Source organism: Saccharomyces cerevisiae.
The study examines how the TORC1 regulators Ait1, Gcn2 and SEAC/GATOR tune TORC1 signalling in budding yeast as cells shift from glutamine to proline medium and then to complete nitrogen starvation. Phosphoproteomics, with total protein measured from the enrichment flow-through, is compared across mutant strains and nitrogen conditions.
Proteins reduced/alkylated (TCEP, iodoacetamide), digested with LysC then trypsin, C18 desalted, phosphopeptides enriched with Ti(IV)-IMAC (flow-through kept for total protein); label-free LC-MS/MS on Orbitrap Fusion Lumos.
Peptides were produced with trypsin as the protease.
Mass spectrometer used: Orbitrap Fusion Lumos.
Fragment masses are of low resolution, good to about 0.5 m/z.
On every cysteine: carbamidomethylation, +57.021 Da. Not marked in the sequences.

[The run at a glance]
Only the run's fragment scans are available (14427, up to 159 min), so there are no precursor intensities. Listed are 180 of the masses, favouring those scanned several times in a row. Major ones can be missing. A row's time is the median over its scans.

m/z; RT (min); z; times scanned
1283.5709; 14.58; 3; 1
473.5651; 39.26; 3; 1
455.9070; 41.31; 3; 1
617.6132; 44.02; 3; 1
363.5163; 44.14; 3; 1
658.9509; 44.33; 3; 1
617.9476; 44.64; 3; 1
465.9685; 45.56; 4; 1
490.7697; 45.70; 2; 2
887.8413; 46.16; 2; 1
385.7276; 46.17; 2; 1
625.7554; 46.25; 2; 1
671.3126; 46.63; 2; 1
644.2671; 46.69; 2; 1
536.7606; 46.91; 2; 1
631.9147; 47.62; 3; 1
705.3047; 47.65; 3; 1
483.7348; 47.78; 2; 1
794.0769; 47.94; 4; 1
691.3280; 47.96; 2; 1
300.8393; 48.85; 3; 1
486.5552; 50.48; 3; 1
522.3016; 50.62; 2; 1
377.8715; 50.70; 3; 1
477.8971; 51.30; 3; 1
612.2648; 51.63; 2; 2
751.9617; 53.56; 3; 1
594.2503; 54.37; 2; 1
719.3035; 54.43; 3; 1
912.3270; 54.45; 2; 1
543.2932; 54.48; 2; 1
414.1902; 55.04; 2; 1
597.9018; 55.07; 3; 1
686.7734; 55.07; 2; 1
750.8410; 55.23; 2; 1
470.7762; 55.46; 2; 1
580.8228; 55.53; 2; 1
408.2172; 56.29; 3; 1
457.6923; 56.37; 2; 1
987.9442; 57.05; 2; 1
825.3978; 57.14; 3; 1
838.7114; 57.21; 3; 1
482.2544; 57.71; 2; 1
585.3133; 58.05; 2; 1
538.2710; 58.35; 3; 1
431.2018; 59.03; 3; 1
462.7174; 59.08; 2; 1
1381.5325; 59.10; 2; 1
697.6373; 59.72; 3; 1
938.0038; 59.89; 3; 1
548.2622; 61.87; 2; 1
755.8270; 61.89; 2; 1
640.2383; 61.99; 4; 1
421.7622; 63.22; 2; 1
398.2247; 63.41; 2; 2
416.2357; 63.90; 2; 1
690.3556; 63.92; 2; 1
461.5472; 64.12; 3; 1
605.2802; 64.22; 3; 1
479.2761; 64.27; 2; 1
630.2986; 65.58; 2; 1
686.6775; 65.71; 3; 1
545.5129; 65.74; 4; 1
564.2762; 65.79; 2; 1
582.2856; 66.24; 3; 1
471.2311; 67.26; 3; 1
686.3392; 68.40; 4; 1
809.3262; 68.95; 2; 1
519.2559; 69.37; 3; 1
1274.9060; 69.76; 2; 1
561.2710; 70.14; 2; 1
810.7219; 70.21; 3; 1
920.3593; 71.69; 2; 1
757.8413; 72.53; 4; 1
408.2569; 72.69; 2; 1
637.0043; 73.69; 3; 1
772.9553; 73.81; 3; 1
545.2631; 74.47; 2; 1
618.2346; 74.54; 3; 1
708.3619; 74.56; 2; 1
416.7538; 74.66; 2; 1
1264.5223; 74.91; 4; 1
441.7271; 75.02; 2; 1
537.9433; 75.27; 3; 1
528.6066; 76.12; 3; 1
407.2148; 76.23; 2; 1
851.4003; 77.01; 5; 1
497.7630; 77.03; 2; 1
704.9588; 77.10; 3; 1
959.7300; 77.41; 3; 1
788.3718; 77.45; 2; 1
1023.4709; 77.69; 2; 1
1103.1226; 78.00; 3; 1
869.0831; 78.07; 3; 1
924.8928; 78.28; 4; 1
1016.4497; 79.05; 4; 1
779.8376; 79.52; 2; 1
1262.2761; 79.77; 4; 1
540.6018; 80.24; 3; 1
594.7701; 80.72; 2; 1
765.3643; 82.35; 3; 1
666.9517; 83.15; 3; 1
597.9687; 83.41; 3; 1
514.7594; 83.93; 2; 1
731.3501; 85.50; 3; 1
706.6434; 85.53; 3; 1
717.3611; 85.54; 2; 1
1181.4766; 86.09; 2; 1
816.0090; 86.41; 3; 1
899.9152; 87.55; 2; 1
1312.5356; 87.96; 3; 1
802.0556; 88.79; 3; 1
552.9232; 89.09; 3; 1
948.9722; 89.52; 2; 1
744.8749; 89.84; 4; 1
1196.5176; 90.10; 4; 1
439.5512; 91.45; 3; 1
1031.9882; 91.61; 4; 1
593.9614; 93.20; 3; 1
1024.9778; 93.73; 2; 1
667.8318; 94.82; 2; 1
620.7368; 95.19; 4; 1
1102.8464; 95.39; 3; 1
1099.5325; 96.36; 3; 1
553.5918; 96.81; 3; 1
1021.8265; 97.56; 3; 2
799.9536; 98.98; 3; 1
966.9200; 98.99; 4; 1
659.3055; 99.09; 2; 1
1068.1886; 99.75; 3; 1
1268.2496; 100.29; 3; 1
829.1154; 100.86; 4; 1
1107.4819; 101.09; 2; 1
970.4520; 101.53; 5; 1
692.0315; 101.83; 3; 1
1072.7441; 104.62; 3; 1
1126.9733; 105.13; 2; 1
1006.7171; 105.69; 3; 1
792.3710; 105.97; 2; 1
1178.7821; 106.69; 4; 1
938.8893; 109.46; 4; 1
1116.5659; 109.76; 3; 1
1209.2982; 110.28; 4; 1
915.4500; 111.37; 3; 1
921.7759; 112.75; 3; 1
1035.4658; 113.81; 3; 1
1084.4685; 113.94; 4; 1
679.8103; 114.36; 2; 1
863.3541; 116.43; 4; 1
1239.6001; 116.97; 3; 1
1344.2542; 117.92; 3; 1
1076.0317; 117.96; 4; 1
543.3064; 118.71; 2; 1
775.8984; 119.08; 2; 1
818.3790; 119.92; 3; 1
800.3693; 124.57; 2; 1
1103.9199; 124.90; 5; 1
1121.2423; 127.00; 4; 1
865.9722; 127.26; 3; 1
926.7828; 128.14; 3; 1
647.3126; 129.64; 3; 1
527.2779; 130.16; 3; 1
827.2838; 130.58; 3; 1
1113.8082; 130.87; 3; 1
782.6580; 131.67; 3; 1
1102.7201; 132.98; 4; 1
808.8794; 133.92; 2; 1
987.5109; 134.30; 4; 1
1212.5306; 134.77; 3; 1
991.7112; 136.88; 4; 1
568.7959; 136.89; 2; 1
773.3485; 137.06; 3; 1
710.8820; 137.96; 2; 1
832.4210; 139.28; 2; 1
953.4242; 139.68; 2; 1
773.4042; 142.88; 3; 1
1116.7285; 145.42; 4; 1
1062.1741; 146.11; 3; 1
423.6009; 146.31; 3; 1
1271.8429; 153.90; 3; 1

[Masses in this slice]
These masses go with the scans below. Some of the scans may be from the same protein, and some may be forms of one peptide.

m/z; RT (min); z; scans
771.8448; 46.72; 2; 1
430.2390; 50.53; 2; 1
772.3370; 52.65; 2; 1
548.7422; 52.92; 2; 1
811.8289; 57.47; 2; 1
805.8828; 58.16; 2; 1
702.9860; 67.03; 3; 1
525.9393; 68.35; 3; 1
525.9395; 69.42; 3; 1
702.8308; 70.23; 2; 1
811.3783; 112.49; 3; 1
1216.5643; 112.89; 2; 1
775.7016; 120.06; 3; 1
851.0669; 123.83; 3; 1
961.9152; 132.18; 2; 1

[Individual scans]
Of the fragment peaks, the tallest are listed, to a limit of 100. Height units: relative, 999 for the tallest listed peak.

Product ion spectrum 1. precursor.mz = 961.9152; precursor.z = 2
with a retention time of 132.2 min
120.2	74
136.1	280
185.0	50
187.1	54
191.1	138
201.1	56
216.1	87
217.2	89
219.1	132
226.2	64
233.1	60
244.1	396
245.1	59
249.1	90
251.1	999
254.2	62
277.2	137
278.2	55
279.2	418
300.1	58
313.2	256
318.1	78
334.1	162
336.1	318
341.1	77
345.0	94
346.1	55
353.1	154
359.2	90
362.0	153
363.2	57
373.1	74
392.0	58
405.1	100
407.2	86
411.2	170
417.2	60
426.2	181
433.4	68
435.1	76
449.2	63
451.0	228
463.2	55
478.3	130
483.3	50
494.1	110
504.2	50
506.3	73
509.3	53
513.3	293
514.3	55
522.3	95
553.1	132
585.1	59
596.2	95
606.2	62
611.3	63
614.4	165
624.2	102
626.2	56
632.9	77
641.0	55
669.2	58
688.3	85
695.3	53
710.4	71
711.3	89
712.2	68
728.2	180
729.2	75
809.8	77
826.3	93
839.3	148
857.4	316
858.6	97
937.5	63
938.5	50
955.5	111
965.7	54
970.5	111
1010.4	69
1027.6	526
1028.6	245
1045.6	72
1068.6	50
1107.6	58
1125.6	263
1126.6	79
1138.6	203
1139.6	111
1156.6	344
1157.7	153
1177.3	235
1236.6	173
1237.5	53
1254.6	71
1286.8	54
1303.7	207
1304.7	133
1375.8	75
Interpretation: DYGDAFEGIENTSLS(+79.97)PK (confidence 0.99)
Interpreted peaks:
ion	m/z
immonium F	120.2
immonium Y	136.1
y2-H2O+	226.2
y2+	244.1
a2+	251.1
b2+	279.2
y3-H3PO4+	313.2
b3-H2O+	318.1
b3+	336.1
y3+	411.2
y4-H3PO4+	426.2
b4+	451.0
y8++	478.3
a5+	494.1
b5-H2O+	504.2
y4-H2O+	506.3
y5-H3PO4+	513.3
b5+	522.3
y5+	611.3
y6-H3PO4+	614.4
b6+	669.2
y6-NH3+	695.3
y7+	826.3
y8-H3PO4+	857.4
y8-H3PO4+ isotope	858.6
y8-H2O+	937.5
y8+	955.5
y9-H3PO4+	970.5
y10-H3PO4+	1027.6
y10-H3PO4+ isotope	1028.6
y9+	1068.6
y10-H2O+	1107.6
y10+	1125.6
y10+ isotope	1126.6
y11-H3PO4+	1156.6
y11-H3PO4+ isotope	1157.7
y11-H2O+	1236.6
y11+	1254.6
y12-H3PO4+	1303.7
y12-H3PO4+ isotope	1304.7

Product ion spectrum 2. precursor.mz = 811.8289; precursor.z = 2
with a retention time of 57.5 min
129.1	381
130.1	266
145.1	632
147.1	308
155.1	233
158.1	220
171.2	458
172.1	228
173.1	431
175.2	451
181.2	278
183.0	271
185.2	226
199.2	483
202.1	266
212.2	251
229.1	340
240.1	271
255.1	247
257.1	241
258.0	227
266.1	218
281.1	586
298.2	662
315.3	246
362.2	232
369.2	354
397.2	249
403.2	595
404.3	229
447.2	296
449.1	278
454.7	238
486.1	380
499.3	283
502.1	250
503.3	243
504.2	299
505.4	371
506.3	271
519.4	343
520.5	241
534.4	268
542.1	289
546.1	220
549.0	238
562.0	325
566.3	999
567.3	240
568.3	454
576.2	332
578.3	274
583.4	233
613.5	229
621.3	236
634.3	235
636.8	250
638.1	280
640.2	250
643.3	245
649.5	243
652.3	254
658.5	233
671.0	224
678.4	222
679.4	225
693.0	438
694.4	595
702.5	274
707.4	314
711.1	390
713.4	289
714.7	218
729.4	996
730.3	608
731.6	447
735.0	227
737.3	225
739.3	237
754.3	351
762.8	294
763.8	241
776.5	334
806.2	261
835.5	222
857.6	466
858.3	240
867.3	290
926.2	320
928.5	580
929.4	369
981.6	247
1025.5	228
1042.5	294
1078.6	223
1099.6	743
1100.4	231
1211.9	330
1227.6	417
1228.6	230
Interpretation: NNS(+79.97)QGNAQYYNNR (confidence 0.99)
Interpreted peaks:
ion	m/z
y1-NH3+	158.1
y1+	175.2
b2-NH3+	212.2
b2+	229.1
b3-H3PO4+	298.2
y3+	403.2
y3+ isotope	404.3
y4+	566.3
y4+ isotope	567.3
y5+	729.4
y5+ isotope	730.3
p-H3PO4++	762.8
y7+	928.5
y7+ isotope	929.4
y8-NH3+	1025.5
y8+	1042.5
y9+	1099.6
y9+ isotope	1100.4
y10+	1227.6
y10+ isotope	1228.6

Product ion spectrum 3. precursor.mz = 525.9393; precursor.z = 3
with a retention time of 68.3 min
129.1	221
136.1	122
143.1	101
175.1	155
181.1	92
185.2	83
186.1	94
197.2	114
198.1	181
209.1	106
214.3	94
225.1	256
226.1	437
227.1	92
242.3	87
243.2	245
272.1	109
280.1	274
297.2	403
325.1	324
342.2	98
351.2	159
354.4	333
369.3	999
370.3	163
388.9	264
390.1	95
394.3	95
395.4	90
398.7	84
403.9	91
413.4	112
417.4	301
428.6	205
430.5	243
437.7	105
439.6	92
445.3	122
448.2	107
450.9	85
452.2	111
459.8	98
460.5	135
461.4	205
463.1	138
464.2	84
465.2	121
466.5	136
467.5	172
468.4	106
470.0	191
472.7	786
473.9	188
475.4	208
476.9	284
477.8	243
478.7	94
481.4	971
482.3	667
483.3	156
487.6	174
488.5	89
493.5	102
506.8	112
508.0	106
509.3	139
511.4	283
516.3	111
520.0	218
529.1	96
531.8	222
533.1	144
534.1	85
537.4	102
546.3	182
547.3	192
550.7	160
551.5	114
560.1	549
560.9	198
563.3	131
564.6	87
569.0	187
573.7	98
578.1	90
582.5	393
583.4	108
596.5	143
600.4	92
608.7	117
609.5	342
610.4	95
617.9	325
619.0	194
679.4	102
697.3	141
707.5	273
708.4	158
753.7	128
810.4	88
Interpretation: QNVATSTS(+79.97)PKLPPR (confidence 0.80); QNVATS(+79.97)TSPKLPPR (confidence 0.10); QNVATST(+79.97)SPKLPPR (confidence 0.05)
Interpreted peaks for the leading candidate:
ion	m/z
y1+	175.1
b2-NH3+	226.1
b2+	243.2
y2+	272.1
b3+	342.2
y6++	354.4
y3+	369.3
y3+ isotope	370.3
b4+	413.4
y7++	437.7
p-H3PO4+++	493.5
y9++	531.8
y10++	582.5
y11++	617.9
y6+	707.5
y6+ isotope	708.4

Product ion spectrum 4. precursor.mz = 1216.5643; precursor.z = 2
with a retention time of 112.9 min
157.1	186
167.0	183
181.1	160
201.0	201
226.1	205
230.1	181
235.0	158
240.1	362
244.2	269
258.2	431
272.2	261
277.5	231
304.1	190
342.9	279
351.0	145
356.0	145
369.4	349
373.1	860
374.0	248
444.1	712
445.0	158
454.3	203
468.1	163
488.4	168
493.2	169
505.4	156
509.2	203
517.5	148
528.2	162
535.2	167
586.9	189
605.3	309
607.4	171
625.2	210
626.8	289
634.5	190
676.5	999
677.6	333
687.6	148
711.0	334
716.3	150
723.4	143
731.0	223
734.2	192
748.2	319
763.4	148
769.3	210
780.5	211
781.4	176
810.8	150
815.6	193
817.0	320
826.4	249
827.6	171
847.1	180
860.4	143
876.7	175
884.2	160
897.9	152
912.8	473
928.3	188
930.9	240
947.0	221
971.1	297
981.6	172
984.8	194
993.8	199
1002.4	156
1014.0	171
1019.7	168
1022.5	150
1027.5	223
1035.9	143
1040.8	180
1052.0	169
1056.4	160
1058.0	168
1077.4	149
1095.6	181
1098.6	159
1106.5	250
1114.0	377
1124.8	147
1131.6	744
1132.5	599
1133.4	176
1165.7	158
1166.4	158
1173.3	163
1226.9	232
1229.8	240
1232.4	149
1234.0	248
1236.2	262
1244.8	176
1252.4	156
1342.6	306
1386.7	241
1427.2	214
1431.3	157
Interpretation: GDNSSENEVSAIPTTS(+79.97)SPPLPPR (confidence 0.45); GDNSSENEVSAIPTTSS(+79.97)PPLPPR (confidence 0.30); GDNSSENEVSAIPTT(+79.97)SSPPLPPR (confidence 0.10); GDNSSENEVSAIPT(+79.97)TSSPPLPPR (confidence 0.05)
Interpreted peaks for the leading candidate:
ion	m/z
y1-H2O+	157.1
y2+	272.2
b4-H2O+	356.0
y3+	369.4
b5-NH3+	444.1
b5-NH3+ isotope	445.0
y6+	676.5
y6+ isotope	677.6
y7+	763.4
b10-NH3+	1002.4
y11-H3PO4+	1131.6
y11+	1229.8
y12-H3PO4+	1244.8
y12+	1342.6

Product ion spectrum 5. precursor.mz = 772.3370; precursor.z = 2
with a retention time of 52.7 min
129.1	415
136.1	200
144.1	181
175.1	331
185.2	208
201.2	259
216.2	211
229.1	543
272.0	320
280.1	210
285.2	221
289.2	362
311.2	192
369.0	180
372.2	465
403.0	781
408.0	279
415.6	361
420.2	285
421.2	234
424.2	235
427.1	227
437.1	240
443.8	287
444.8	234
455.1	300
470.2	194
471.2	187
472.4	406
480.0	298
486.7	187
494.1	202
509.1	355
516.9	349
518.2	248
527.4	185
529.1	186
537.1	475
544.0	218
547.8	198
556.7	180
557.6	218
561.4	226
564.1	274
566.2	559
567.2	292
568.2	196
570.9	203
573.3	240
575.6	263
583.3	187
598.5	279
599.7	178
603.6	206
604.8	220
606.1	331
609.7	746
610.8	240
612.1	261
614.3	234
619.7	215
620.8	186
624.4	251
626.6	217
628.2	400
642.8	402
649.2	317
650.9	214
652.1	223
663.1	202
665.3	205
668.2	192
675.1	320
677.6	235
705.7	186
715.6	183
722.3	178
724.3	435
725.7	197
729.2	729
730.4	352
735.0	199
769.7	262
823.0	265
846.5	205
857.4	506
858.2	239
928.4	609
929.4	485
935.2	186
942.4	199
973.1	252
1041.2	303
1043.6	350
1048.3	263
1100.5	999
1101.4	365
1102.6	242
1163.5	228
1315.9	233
Relative to scan 2, the neutral mass is about 78.98 Da lighter. Shared peaks include scan 2's b2+, y1+, y4+, y5+ and y7+.
Interpretation: NNSQGN(+0.98)AQYYNNR (confidence 0.75); NNSQGNAQ(+0.98)YYNNR (confidence 0.15); NNSQGNAQYYN(+0.98)NR (confidence 0.05)
Interpreted peaks for the leading candidate:
ion	m/z
immonium Y	136.1
y1+	175.1
a2+	201.2
b2+	229.1
y2+	289.2
b4-NH3+	427.1
y4+	566.2
y5+	729.2
y5+ isotope	730.4
y6+	857.4
y7+	928.4
y8+	1043.6
y9+	1100.5
y9+ isotope	1101.4

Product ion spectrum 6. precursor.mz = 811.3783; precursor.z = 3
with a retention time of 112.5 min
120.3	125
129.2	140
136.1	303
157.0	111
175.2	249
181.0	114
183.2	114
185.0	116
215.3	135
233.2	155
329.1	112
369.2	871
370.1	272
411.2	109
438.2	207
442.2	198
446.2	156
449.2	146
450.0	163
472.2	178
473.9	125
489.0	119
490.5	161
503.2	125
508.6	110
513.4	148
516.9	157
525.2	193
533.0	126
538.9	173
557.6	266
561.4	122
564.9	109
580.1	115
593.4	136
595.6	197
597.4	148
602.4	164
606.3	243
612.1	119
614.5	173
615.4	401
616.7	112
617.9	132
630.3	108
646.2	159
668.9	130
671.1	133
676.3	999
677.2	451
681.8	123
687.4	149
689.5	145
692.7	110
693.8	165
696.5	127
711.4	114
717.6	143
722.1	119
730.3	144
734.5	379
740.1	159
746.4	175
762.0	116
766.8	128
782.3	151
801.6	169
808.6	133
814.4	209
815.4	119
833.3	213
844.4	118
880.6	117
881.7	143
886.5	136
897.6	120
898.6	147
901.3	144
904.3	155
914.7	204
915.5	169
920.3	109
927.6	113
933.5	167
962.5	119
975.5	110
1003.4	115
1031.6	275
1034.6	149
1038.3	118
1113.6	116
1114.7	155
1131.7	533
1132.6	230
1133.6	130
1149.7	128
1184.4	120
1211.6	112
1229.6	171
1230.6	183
Interpretation: GDNSSENEVSAIPTTSS(+79.97)PPLPPR (confidence 0.65); GDNSSENEVSAIPTTS(+79.97)SPPLPPR (confidence 0.10); GDNSSENEVSAIPTT(+79.97)SSPPLPPR (confidence 0.10)
Interpreted peaks for the leading candidate:
ion	m/z
y1+	175.2
y3+	369.2
y3+ isotope	370.1
y5-H2O+	561.4
b12++	602.4
y11++	615.4
y6+	676.3
y6+ isotope	677.2
b8+	833.3
b18++	927.6
y9-H3PO4+	933.5
y9+	1031.6
y10-H3PO4+	1034.6
y11-H3PO4+	1131.7
y10+	1132.6
y10+ isotope	1133.6
y11+	1229.6

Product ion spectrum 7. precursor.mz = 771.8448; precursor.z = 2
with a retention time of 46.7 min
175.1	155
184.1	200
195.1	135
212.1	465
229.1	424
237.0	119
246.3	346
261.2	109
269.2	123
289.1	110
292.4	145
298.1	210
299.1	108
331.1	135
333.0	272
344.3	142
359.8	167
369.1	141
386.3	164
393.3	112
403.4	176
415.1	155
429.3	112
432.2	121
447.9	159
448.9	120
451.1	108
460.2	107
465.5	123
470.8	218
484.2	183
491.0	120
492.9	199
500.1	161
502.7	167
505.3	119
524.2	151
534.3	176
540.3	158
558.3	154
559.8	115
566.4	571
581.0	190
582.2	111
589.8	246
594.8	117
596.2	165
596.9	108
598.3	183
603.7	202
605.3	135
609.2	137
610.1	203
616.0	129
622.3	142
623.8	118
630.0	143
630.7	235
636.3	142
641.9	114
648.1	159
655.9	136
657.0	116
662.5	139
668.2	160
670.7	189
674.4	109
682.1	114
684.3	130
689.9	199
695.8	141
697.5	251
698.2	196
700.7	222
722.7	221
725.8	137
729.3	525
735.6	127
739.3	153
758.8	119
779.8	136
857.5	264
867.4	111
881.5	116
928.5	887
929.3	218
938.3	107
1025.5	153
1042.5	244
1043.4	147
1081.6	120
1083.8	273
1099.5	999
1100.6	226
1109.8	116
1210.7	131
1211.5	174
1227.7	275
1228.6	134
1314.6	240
Compared with scan 2, the neutral mass is about 79.97 Da lighter. The peaks in common include that scan's y1+, y3+, y4+, y5+, y7+, y8+, y9+ and y10+.
Interpretation: NNSQGNAQYYNNR (confidence 0.99)
Interpreted peaks:
ion	m/z
y1+	175.1
b2-NH3+	212.1
b2+	229.1
y2+	289.1
b3-H2O+	298.1
y3+	403.4
b5-NH3+	484.2
y4+	566.4
b6-NH3+	598.3
y5+	729.3
y6+	857.5
y7+	928.5
y7+ isotope	929.3
y8+	1042.5
y8+ isotope	1043.4
y9+	1099.5
y9+ isotope	1100.6
y10+	1227.7
y10+ isotope	1228.6
y11+	1314.6

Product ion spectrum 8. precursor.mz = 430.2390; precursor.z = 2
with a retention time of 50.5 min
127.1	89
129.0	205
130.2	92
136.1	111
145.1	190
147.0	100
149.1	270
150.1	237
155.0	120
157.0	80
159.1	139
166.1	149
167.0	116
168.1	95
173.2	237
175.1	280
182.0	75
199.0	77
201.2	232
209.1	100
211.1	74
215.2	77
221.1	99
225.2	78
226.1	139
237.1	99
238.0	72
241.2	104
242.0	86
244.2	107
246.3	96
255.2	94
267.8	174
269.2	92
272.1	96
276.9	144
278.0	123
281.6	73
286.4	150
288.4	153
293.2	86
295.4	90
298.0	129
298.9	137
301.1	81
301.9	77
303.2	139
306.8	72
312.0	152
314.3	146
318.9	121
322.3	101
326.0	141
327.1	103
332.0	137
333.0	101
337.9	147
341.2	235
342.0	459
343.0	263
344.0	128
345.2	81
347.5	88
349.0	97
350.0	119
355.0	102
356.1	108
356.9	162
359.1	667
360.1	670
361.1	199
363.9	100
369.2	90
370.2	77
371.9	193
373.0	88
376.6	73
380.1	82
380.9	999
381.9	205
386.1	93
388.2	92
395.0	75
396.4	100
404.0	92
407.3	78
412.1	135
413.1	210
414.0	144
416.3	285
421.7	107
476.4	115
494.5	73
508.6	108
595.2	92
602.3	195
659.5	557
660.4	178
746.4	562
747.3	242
Interpretation: LSGGELQR (confidence 0.45); LSEVQQR (confidence 0.35)
Interpreted peaks for the leading candidate:
ion	m/z
a2+	173.2
y1+	175.1
b2+	201.2
y2+	303.2
y3+	416.3
y5+	602.3
y6+	659.5
y6+ isotope	660.4
y7+	746.4
y7+ isotope	747.3

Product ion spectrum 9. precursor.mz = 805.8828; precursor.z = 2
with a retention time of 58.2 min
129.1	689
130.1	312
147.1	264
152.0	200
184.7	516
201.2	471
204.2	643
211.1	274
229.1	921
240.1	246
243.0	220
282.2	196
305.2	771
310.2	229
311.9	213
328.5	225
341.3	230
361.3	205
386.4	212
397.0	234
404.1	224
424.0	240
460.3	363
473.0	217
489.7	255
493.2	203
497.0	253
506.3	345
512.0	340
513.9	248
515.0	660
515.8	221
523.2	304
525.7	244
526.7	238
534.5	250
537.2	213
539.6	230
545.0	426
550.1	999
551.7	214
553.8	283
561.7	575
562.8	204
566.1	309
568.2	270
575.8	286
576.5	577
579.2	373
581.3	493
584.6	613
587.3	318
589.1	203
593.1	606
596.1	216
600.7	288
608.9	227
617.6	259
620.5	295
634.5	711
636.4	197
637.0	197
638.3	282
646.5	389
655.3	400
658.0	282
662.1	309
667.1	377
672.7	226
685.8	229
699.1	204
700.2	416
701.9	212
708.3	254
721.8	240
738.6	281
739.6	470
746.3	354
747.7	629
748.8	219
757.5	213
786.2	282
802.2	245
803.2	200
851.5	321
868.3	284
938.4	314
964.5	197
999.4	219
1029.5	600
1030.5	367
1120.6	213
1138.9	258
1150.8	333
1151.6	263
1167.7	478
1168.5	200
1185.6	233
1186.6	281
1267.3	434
Interpretation: EVVSS(+79.97)PENREVTGK (confidence 0.85); EVVS(+79.97)SPENREVTGK (confidence 0.10)
Interpreted peaks for the leading candidate:
ion	m/z
y1-H2O+	129.1
y1+	147.1
a2+	201.2
y2+	204.2
b2-H2O+	211.1
b2+	229.1
y3+	305.2
b3-H2O+	310.2
y4+	404.1
b6-H3PO4+	581.3
b12-H3PO4++	655.3
y9+	1029.5
y9+ isotope	1030.5
y11-H3PO4+	1185.6

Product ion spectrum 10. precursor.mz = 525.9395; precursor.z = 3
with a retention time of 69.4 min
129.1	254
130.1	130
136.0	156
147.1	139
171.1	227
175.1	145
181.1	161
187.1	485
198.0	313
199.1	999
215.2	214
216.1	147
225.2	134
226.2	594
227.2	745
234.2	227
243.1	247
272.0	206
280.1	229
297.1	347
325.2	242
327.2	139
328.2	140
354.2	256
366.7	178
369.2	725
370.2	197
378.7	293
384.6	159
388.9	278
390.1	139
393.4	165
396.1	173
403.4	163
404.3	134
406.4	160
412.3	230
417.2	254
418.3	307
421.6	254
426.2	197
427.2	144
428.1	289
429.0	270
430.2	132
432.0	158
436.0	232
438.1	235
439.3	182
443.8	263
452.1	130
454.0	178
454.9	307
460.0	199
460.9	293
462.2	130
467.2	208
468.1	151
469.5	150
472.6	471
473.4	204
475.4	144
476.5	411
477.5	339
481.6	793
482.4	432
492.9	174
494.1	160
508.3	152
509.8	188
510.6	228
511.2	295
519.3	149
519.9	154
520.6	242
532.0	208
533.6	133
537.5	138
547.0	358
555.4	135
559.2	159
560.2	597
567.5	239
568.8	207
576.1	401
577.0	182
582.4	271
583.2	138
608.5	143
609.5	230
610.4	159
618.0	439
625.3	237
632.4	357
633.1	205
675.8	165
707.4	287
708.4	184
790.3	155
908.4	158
Interpretation: QNVATSTS(+79.97)PKLPPR (confidence 0.90)
Interpreted peaks:
ion	m/z
y1+	175.1
b2+	243.1
y3+	369.2
y3+ isotope	370.2
y9++	532.0
y10++	582.4
y11++	618.0
y6+	707.4

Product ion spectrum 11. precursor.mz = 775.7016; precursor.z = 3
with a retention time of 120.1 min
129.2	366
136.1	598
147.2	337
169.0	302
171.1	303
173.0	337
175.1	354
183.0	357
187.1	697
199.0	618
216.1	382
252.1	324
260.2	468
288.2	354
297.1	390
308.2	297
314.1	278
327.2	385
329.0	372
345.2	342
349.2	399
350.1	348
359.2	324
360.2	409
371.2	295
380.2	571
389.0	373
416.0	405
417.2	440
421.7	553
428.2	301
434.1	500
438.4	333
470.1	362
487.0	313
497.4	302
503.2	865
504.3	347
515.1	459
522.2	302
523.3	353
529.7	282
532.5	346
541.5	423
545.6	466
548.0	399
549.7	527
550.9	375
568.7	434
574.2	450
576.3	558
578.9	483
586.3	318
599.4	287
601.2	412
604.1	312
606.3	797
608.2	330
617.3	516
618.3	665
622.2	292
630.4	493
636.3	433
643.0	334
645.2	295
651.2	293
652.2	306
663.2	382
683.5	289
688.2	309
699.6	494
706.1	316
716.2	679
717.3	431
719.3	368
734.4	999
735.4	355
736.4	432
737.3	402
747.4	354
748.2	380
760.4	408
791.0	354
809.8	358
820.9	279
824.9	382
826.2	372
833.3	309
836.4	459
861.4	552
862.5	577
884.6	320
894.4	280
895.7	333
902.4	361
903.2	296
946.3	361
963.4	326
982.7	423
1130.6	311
Interpretation: TPT(+79.97)PVSAPATGSSTENMLDQLK (confidence 0.65); T(+79.97)PTPVSAPATGSSTENMLDQLK (confidence 0.20)
Interpreted peaks for the leading candidate:
ion	m/z
y1-H2O+	129.2
y1+	147.2
a2+	171.1
y2+	260.2
y3-NH3+	371.2
b3+	380.2
y4+	503.2
y4+ isotope	504.3
b5+	576.3
y5-NH3+	599.4
b6-H2O+	645.2
b6+	663.2
b7+	734.4
b7+ isotope	735.4
y6+	747.4
y7+	861.4
b9+	902.4

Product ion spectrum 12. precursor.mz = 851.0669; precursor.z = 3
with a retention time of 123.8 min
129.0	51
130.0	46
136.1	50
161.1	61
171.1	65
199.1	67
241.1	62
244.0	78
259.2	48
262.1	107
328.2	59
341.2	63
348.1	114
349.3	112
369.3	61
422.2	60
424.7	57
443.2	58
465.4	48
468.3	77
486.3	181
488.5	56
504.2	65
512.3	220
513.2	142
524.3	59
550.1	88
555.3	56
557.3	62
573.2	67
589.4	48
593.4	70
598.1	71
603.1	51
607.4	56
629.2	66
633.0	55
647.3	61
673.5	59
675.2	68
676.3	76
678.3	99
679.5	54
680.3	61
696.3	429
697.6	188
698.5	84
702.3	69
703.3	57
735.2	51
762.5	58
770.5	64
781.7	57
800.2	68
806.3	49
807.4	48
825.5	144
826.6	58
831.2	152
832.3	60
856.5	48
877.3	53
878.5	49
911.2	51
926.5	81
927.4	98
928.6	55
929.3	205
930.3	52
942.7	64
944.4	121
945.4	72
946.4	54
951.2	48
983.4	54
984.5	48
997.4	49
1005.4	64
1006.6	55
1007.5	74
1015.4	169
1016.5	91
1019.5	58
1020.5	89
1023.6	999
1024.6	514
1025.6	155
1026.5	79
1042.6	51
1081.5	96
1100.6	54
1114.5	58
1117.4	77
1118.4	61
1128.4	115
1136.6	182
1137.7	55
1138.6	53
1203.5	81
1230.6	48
Interpretation: ST(+79.97)PSDQYEEIAIIPTEPLHSDK at M+1 (confidence 0.70); S(+79.97)TPSDQYEEIAIIPTEPLHSDK at M+1 (confidence 0.10); STPS(+79.97)DQYEEIAIIPTEPLHSDK at M+1 (confidence 0.10)
Interpreted peaks for the leading candidate:
ion	m/z
immonium Y	136.1
b2-H3PO4+	171.1
a2+	241.1
y2+	262.1
b3-H2O+	348.1
y3+	349.3
y4-H2O+	468.3
y4+	486.3
y9++	512.3
b6-H2O+	678.3
y6+ or b6+	696.3
y7+	825.5
y7+ isotope	826.6
y8+	926.5
y9+	1023.6
y9+ isotope	1024.6
b9+	1117.4
b9+ isotope	1118.4
y10+	1136.6
y10+ isotope	1137.7
b11-H3PO4+	1203.5
b10+	1230.6

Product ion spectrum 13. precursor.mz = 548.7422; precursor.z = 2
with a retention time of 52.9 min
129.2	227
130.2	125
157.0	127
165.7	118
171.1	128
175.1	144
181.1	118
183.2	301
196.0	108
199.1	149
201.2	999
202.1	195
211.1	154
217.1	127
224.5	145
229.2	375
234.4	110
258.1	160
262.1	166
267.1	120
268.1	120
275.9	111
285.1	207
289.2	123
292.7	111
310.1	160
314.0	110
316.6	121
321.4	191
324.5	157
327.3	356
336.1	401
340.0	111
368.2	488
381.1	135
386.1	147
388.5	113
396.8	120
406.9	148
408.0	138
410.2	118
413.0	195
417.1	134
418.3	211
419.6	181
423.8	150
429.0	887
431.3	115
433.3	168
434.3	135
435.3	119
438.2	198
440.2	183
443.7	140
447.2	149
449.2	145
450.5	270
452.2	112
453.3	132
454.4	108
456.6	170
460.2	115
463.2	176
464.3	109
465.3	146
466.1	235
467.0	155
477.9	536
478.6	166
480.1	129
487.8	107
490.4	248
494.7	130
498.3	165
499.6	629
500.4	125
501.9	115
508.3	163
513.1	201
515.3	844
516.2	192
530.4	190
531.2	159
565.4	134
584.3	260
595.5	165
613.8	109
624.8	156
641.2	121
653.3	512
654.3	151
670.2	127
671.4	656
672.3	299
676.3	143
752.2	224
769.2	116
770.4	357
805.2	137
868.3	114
Interpretation: EVVSS(+79.97)PENR (confidence 0.98)
Interpreted peaks:
ion	m/z
y1+	175.1
a2+	201.2
b2-H2O+	211.1
b2+	229.2
y2+	289.2
b3-H2O+	310.1
y6-H3PO4++	336.1
y3+	418.3
p-H3PO4++	499.6
y4+	515.3
y4+ isotope	516.2
y5-H3PO4+	584.3
y6-H3PO4+	671.4
y6-H3PO4+ isotope	672.3
y6+	769.2
y7-H3PO4+	770.4
y7+	868.3

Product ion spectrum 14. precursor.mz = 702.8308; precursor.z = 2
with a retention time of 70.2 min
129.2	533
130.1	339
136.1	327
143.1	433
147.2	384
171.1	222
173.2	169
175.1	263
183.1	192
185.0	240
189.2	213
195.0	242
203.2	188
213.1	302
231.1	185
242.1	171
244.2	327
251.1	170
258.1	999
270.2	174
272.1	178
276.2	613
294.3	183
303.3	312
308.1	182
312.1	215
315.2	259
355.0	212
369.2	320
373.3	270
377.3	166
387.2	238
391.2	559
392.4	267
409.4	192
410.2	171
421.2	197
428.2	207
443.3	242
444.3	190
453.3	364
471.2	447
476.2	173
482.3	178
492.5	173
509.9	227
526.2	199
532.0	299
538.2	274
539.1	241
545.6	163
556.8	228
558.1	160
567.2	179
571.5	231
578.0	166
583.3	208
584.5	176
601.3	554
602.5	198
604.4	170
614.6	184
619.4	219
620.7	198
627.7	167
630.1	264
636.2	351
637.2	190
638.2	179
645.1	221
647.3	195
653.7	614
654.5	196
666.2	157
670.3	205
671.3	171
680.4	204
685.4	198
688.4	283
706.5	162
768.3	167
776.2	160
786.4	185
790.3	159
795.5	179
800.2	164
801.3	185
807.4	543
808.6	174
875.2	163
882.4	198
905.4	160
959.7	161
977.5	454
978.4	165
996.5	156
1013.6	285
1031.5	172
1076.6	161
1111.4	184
Interpretation: ETVGIHS(+79.97)PIDEK (confidence 0.99)
Interpreted peaks:
ion	m/z
y1-H2O+	129.2
y1+	147.2
a2+	203.2
b2-H2O+	213.1
b2+	231.1
y2+	276.2
b3-H2O+	312.1
b4-H2O+	369.2
b4+	387.2
y3+	391.2
y7++	453.3
b5-H2O+	482.3
y8++	509.9
y5+	601.3
b6-H2O+	619.4
p-H3PO4++	653.7
y6-H3PO4+	670.3
b7-H3PO4+	706.5
y6+	768.3
b7-H2O+	786.4
y7-H3PO4+	807.4
y7+	905.4
y9-H3PO4+	977.5
y9-H3PO4+ isotope	978.4
b9-H2O+	996.5
b10-H3PO4+	1031.5
y10-H3PO4+	1076.6
b10-H2O+	1111.4

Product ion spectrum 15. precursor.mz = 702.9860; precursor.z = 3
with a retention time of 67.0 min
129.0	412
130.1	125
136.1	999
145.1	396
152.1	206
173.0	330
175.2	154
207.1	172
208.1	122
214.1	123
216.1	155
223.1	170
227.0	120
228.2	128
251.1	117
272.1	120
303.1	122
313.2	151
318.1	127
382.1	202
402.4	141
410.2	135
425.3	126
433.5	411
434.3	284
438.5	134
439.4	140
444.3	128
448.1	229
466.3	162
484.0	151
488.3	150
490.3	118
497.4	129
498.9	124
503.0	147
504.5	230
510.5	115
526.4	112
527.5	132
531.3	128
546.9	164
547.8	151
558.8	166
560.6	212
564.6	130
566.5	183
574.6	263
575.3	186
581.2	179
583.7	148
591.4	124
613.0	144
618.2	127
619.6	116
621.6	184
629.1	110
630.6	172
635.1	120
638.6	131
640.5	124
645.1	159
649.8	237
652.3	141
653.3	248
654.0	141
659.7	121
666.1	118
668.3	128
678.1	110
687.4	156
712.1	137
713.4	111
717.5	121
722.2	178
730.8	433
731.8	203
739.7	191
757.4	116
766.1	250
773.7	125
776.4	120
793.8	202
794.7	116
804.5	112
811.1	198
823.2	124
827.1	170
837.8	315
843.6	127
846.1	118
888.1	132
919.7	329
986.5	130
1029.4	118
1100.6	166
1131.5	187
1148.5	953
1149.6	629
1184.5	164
Interpretation: TAYSGS(+79.97)PSKPGNNNSYLNR (confidence 0.80); TAYS(+79.97)GSPSKPGNNNSYLNR (confidence 0.10); TAY(+79.97)SGSPSKPGNNNSYLNR (confidence 0.05)
Interpreted peaks for the leading candidate:
ion	m/z
immonium Y	136.1
a2+	145.1
b2+	173.0
y1+	175.2
b3-H2O+	318.1
y3+	402.4
y9++	526.4
y5+	652.3
y13++	730.8
b16-H3PO4++	804.5
y16-H3PO4++	837.8
y10+	1148.5
y10+ isotope	1149.6

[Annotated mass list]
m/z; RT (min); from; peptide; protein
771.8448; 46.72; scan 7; NNSQGNAQYYNNR; TIF4632
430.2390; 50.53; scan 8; LSGGELQR (only a guess); RLI1, if the peptide is right
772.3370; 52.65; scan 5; NNSQGN(+0.98)AQYYNNR (site uncertain); TIF4632
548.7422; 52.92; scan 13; EVVSS(+79.97)PENR; GYP5
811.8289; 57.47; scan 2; NNS(+79.97)QGNAQYYNNR; TIF4632
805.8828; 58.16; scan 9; EVVSS(+79.97)PENREVTGK (site uncertain); GYP5
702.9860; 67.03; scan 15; TAYSGS(+79.97)PSKPGNNNSYLNR (site uncertain); IQG1
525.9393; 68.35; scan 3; QNVATSTS(+79.97)PKLPPR (site uncertain); GYP5
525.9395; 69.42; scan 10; QNVATSTS(+79.97)PKLPPR; GYP5
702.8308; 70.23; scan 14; ETVGIHS(+79.97)PIDEK; ATG4
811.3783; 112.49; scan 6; GDNSSENEVSAIPTTSS(+79.97)PPLPPR (site uncertain); GYP5
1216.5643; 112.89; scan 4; GDNSSENEVSAIPTTS(+79.97)SPPLPPR (site uncertain); GYP5
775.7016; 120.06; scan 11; TPT(+79.97)PVSAPATGSSTENMLDQLK (site uncertain); PTA1
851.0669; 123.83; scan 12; ST(+79.97)PSDQYEEIAIIPTEPLHSDK at M+1 (site uncertain); GYP5
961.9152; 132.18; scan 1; DYGDAFEGIENTSLS(+79.97)PK; WTM1

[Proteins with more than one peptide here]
- Scans 3, 4, 6, 9, 10, 12 and 13: 5 peptides of GTPase-activating protein GYP5 (GYP5, Q12344). These scans cover residues 37-58, 153-166 and 265-301 of its 894 residues.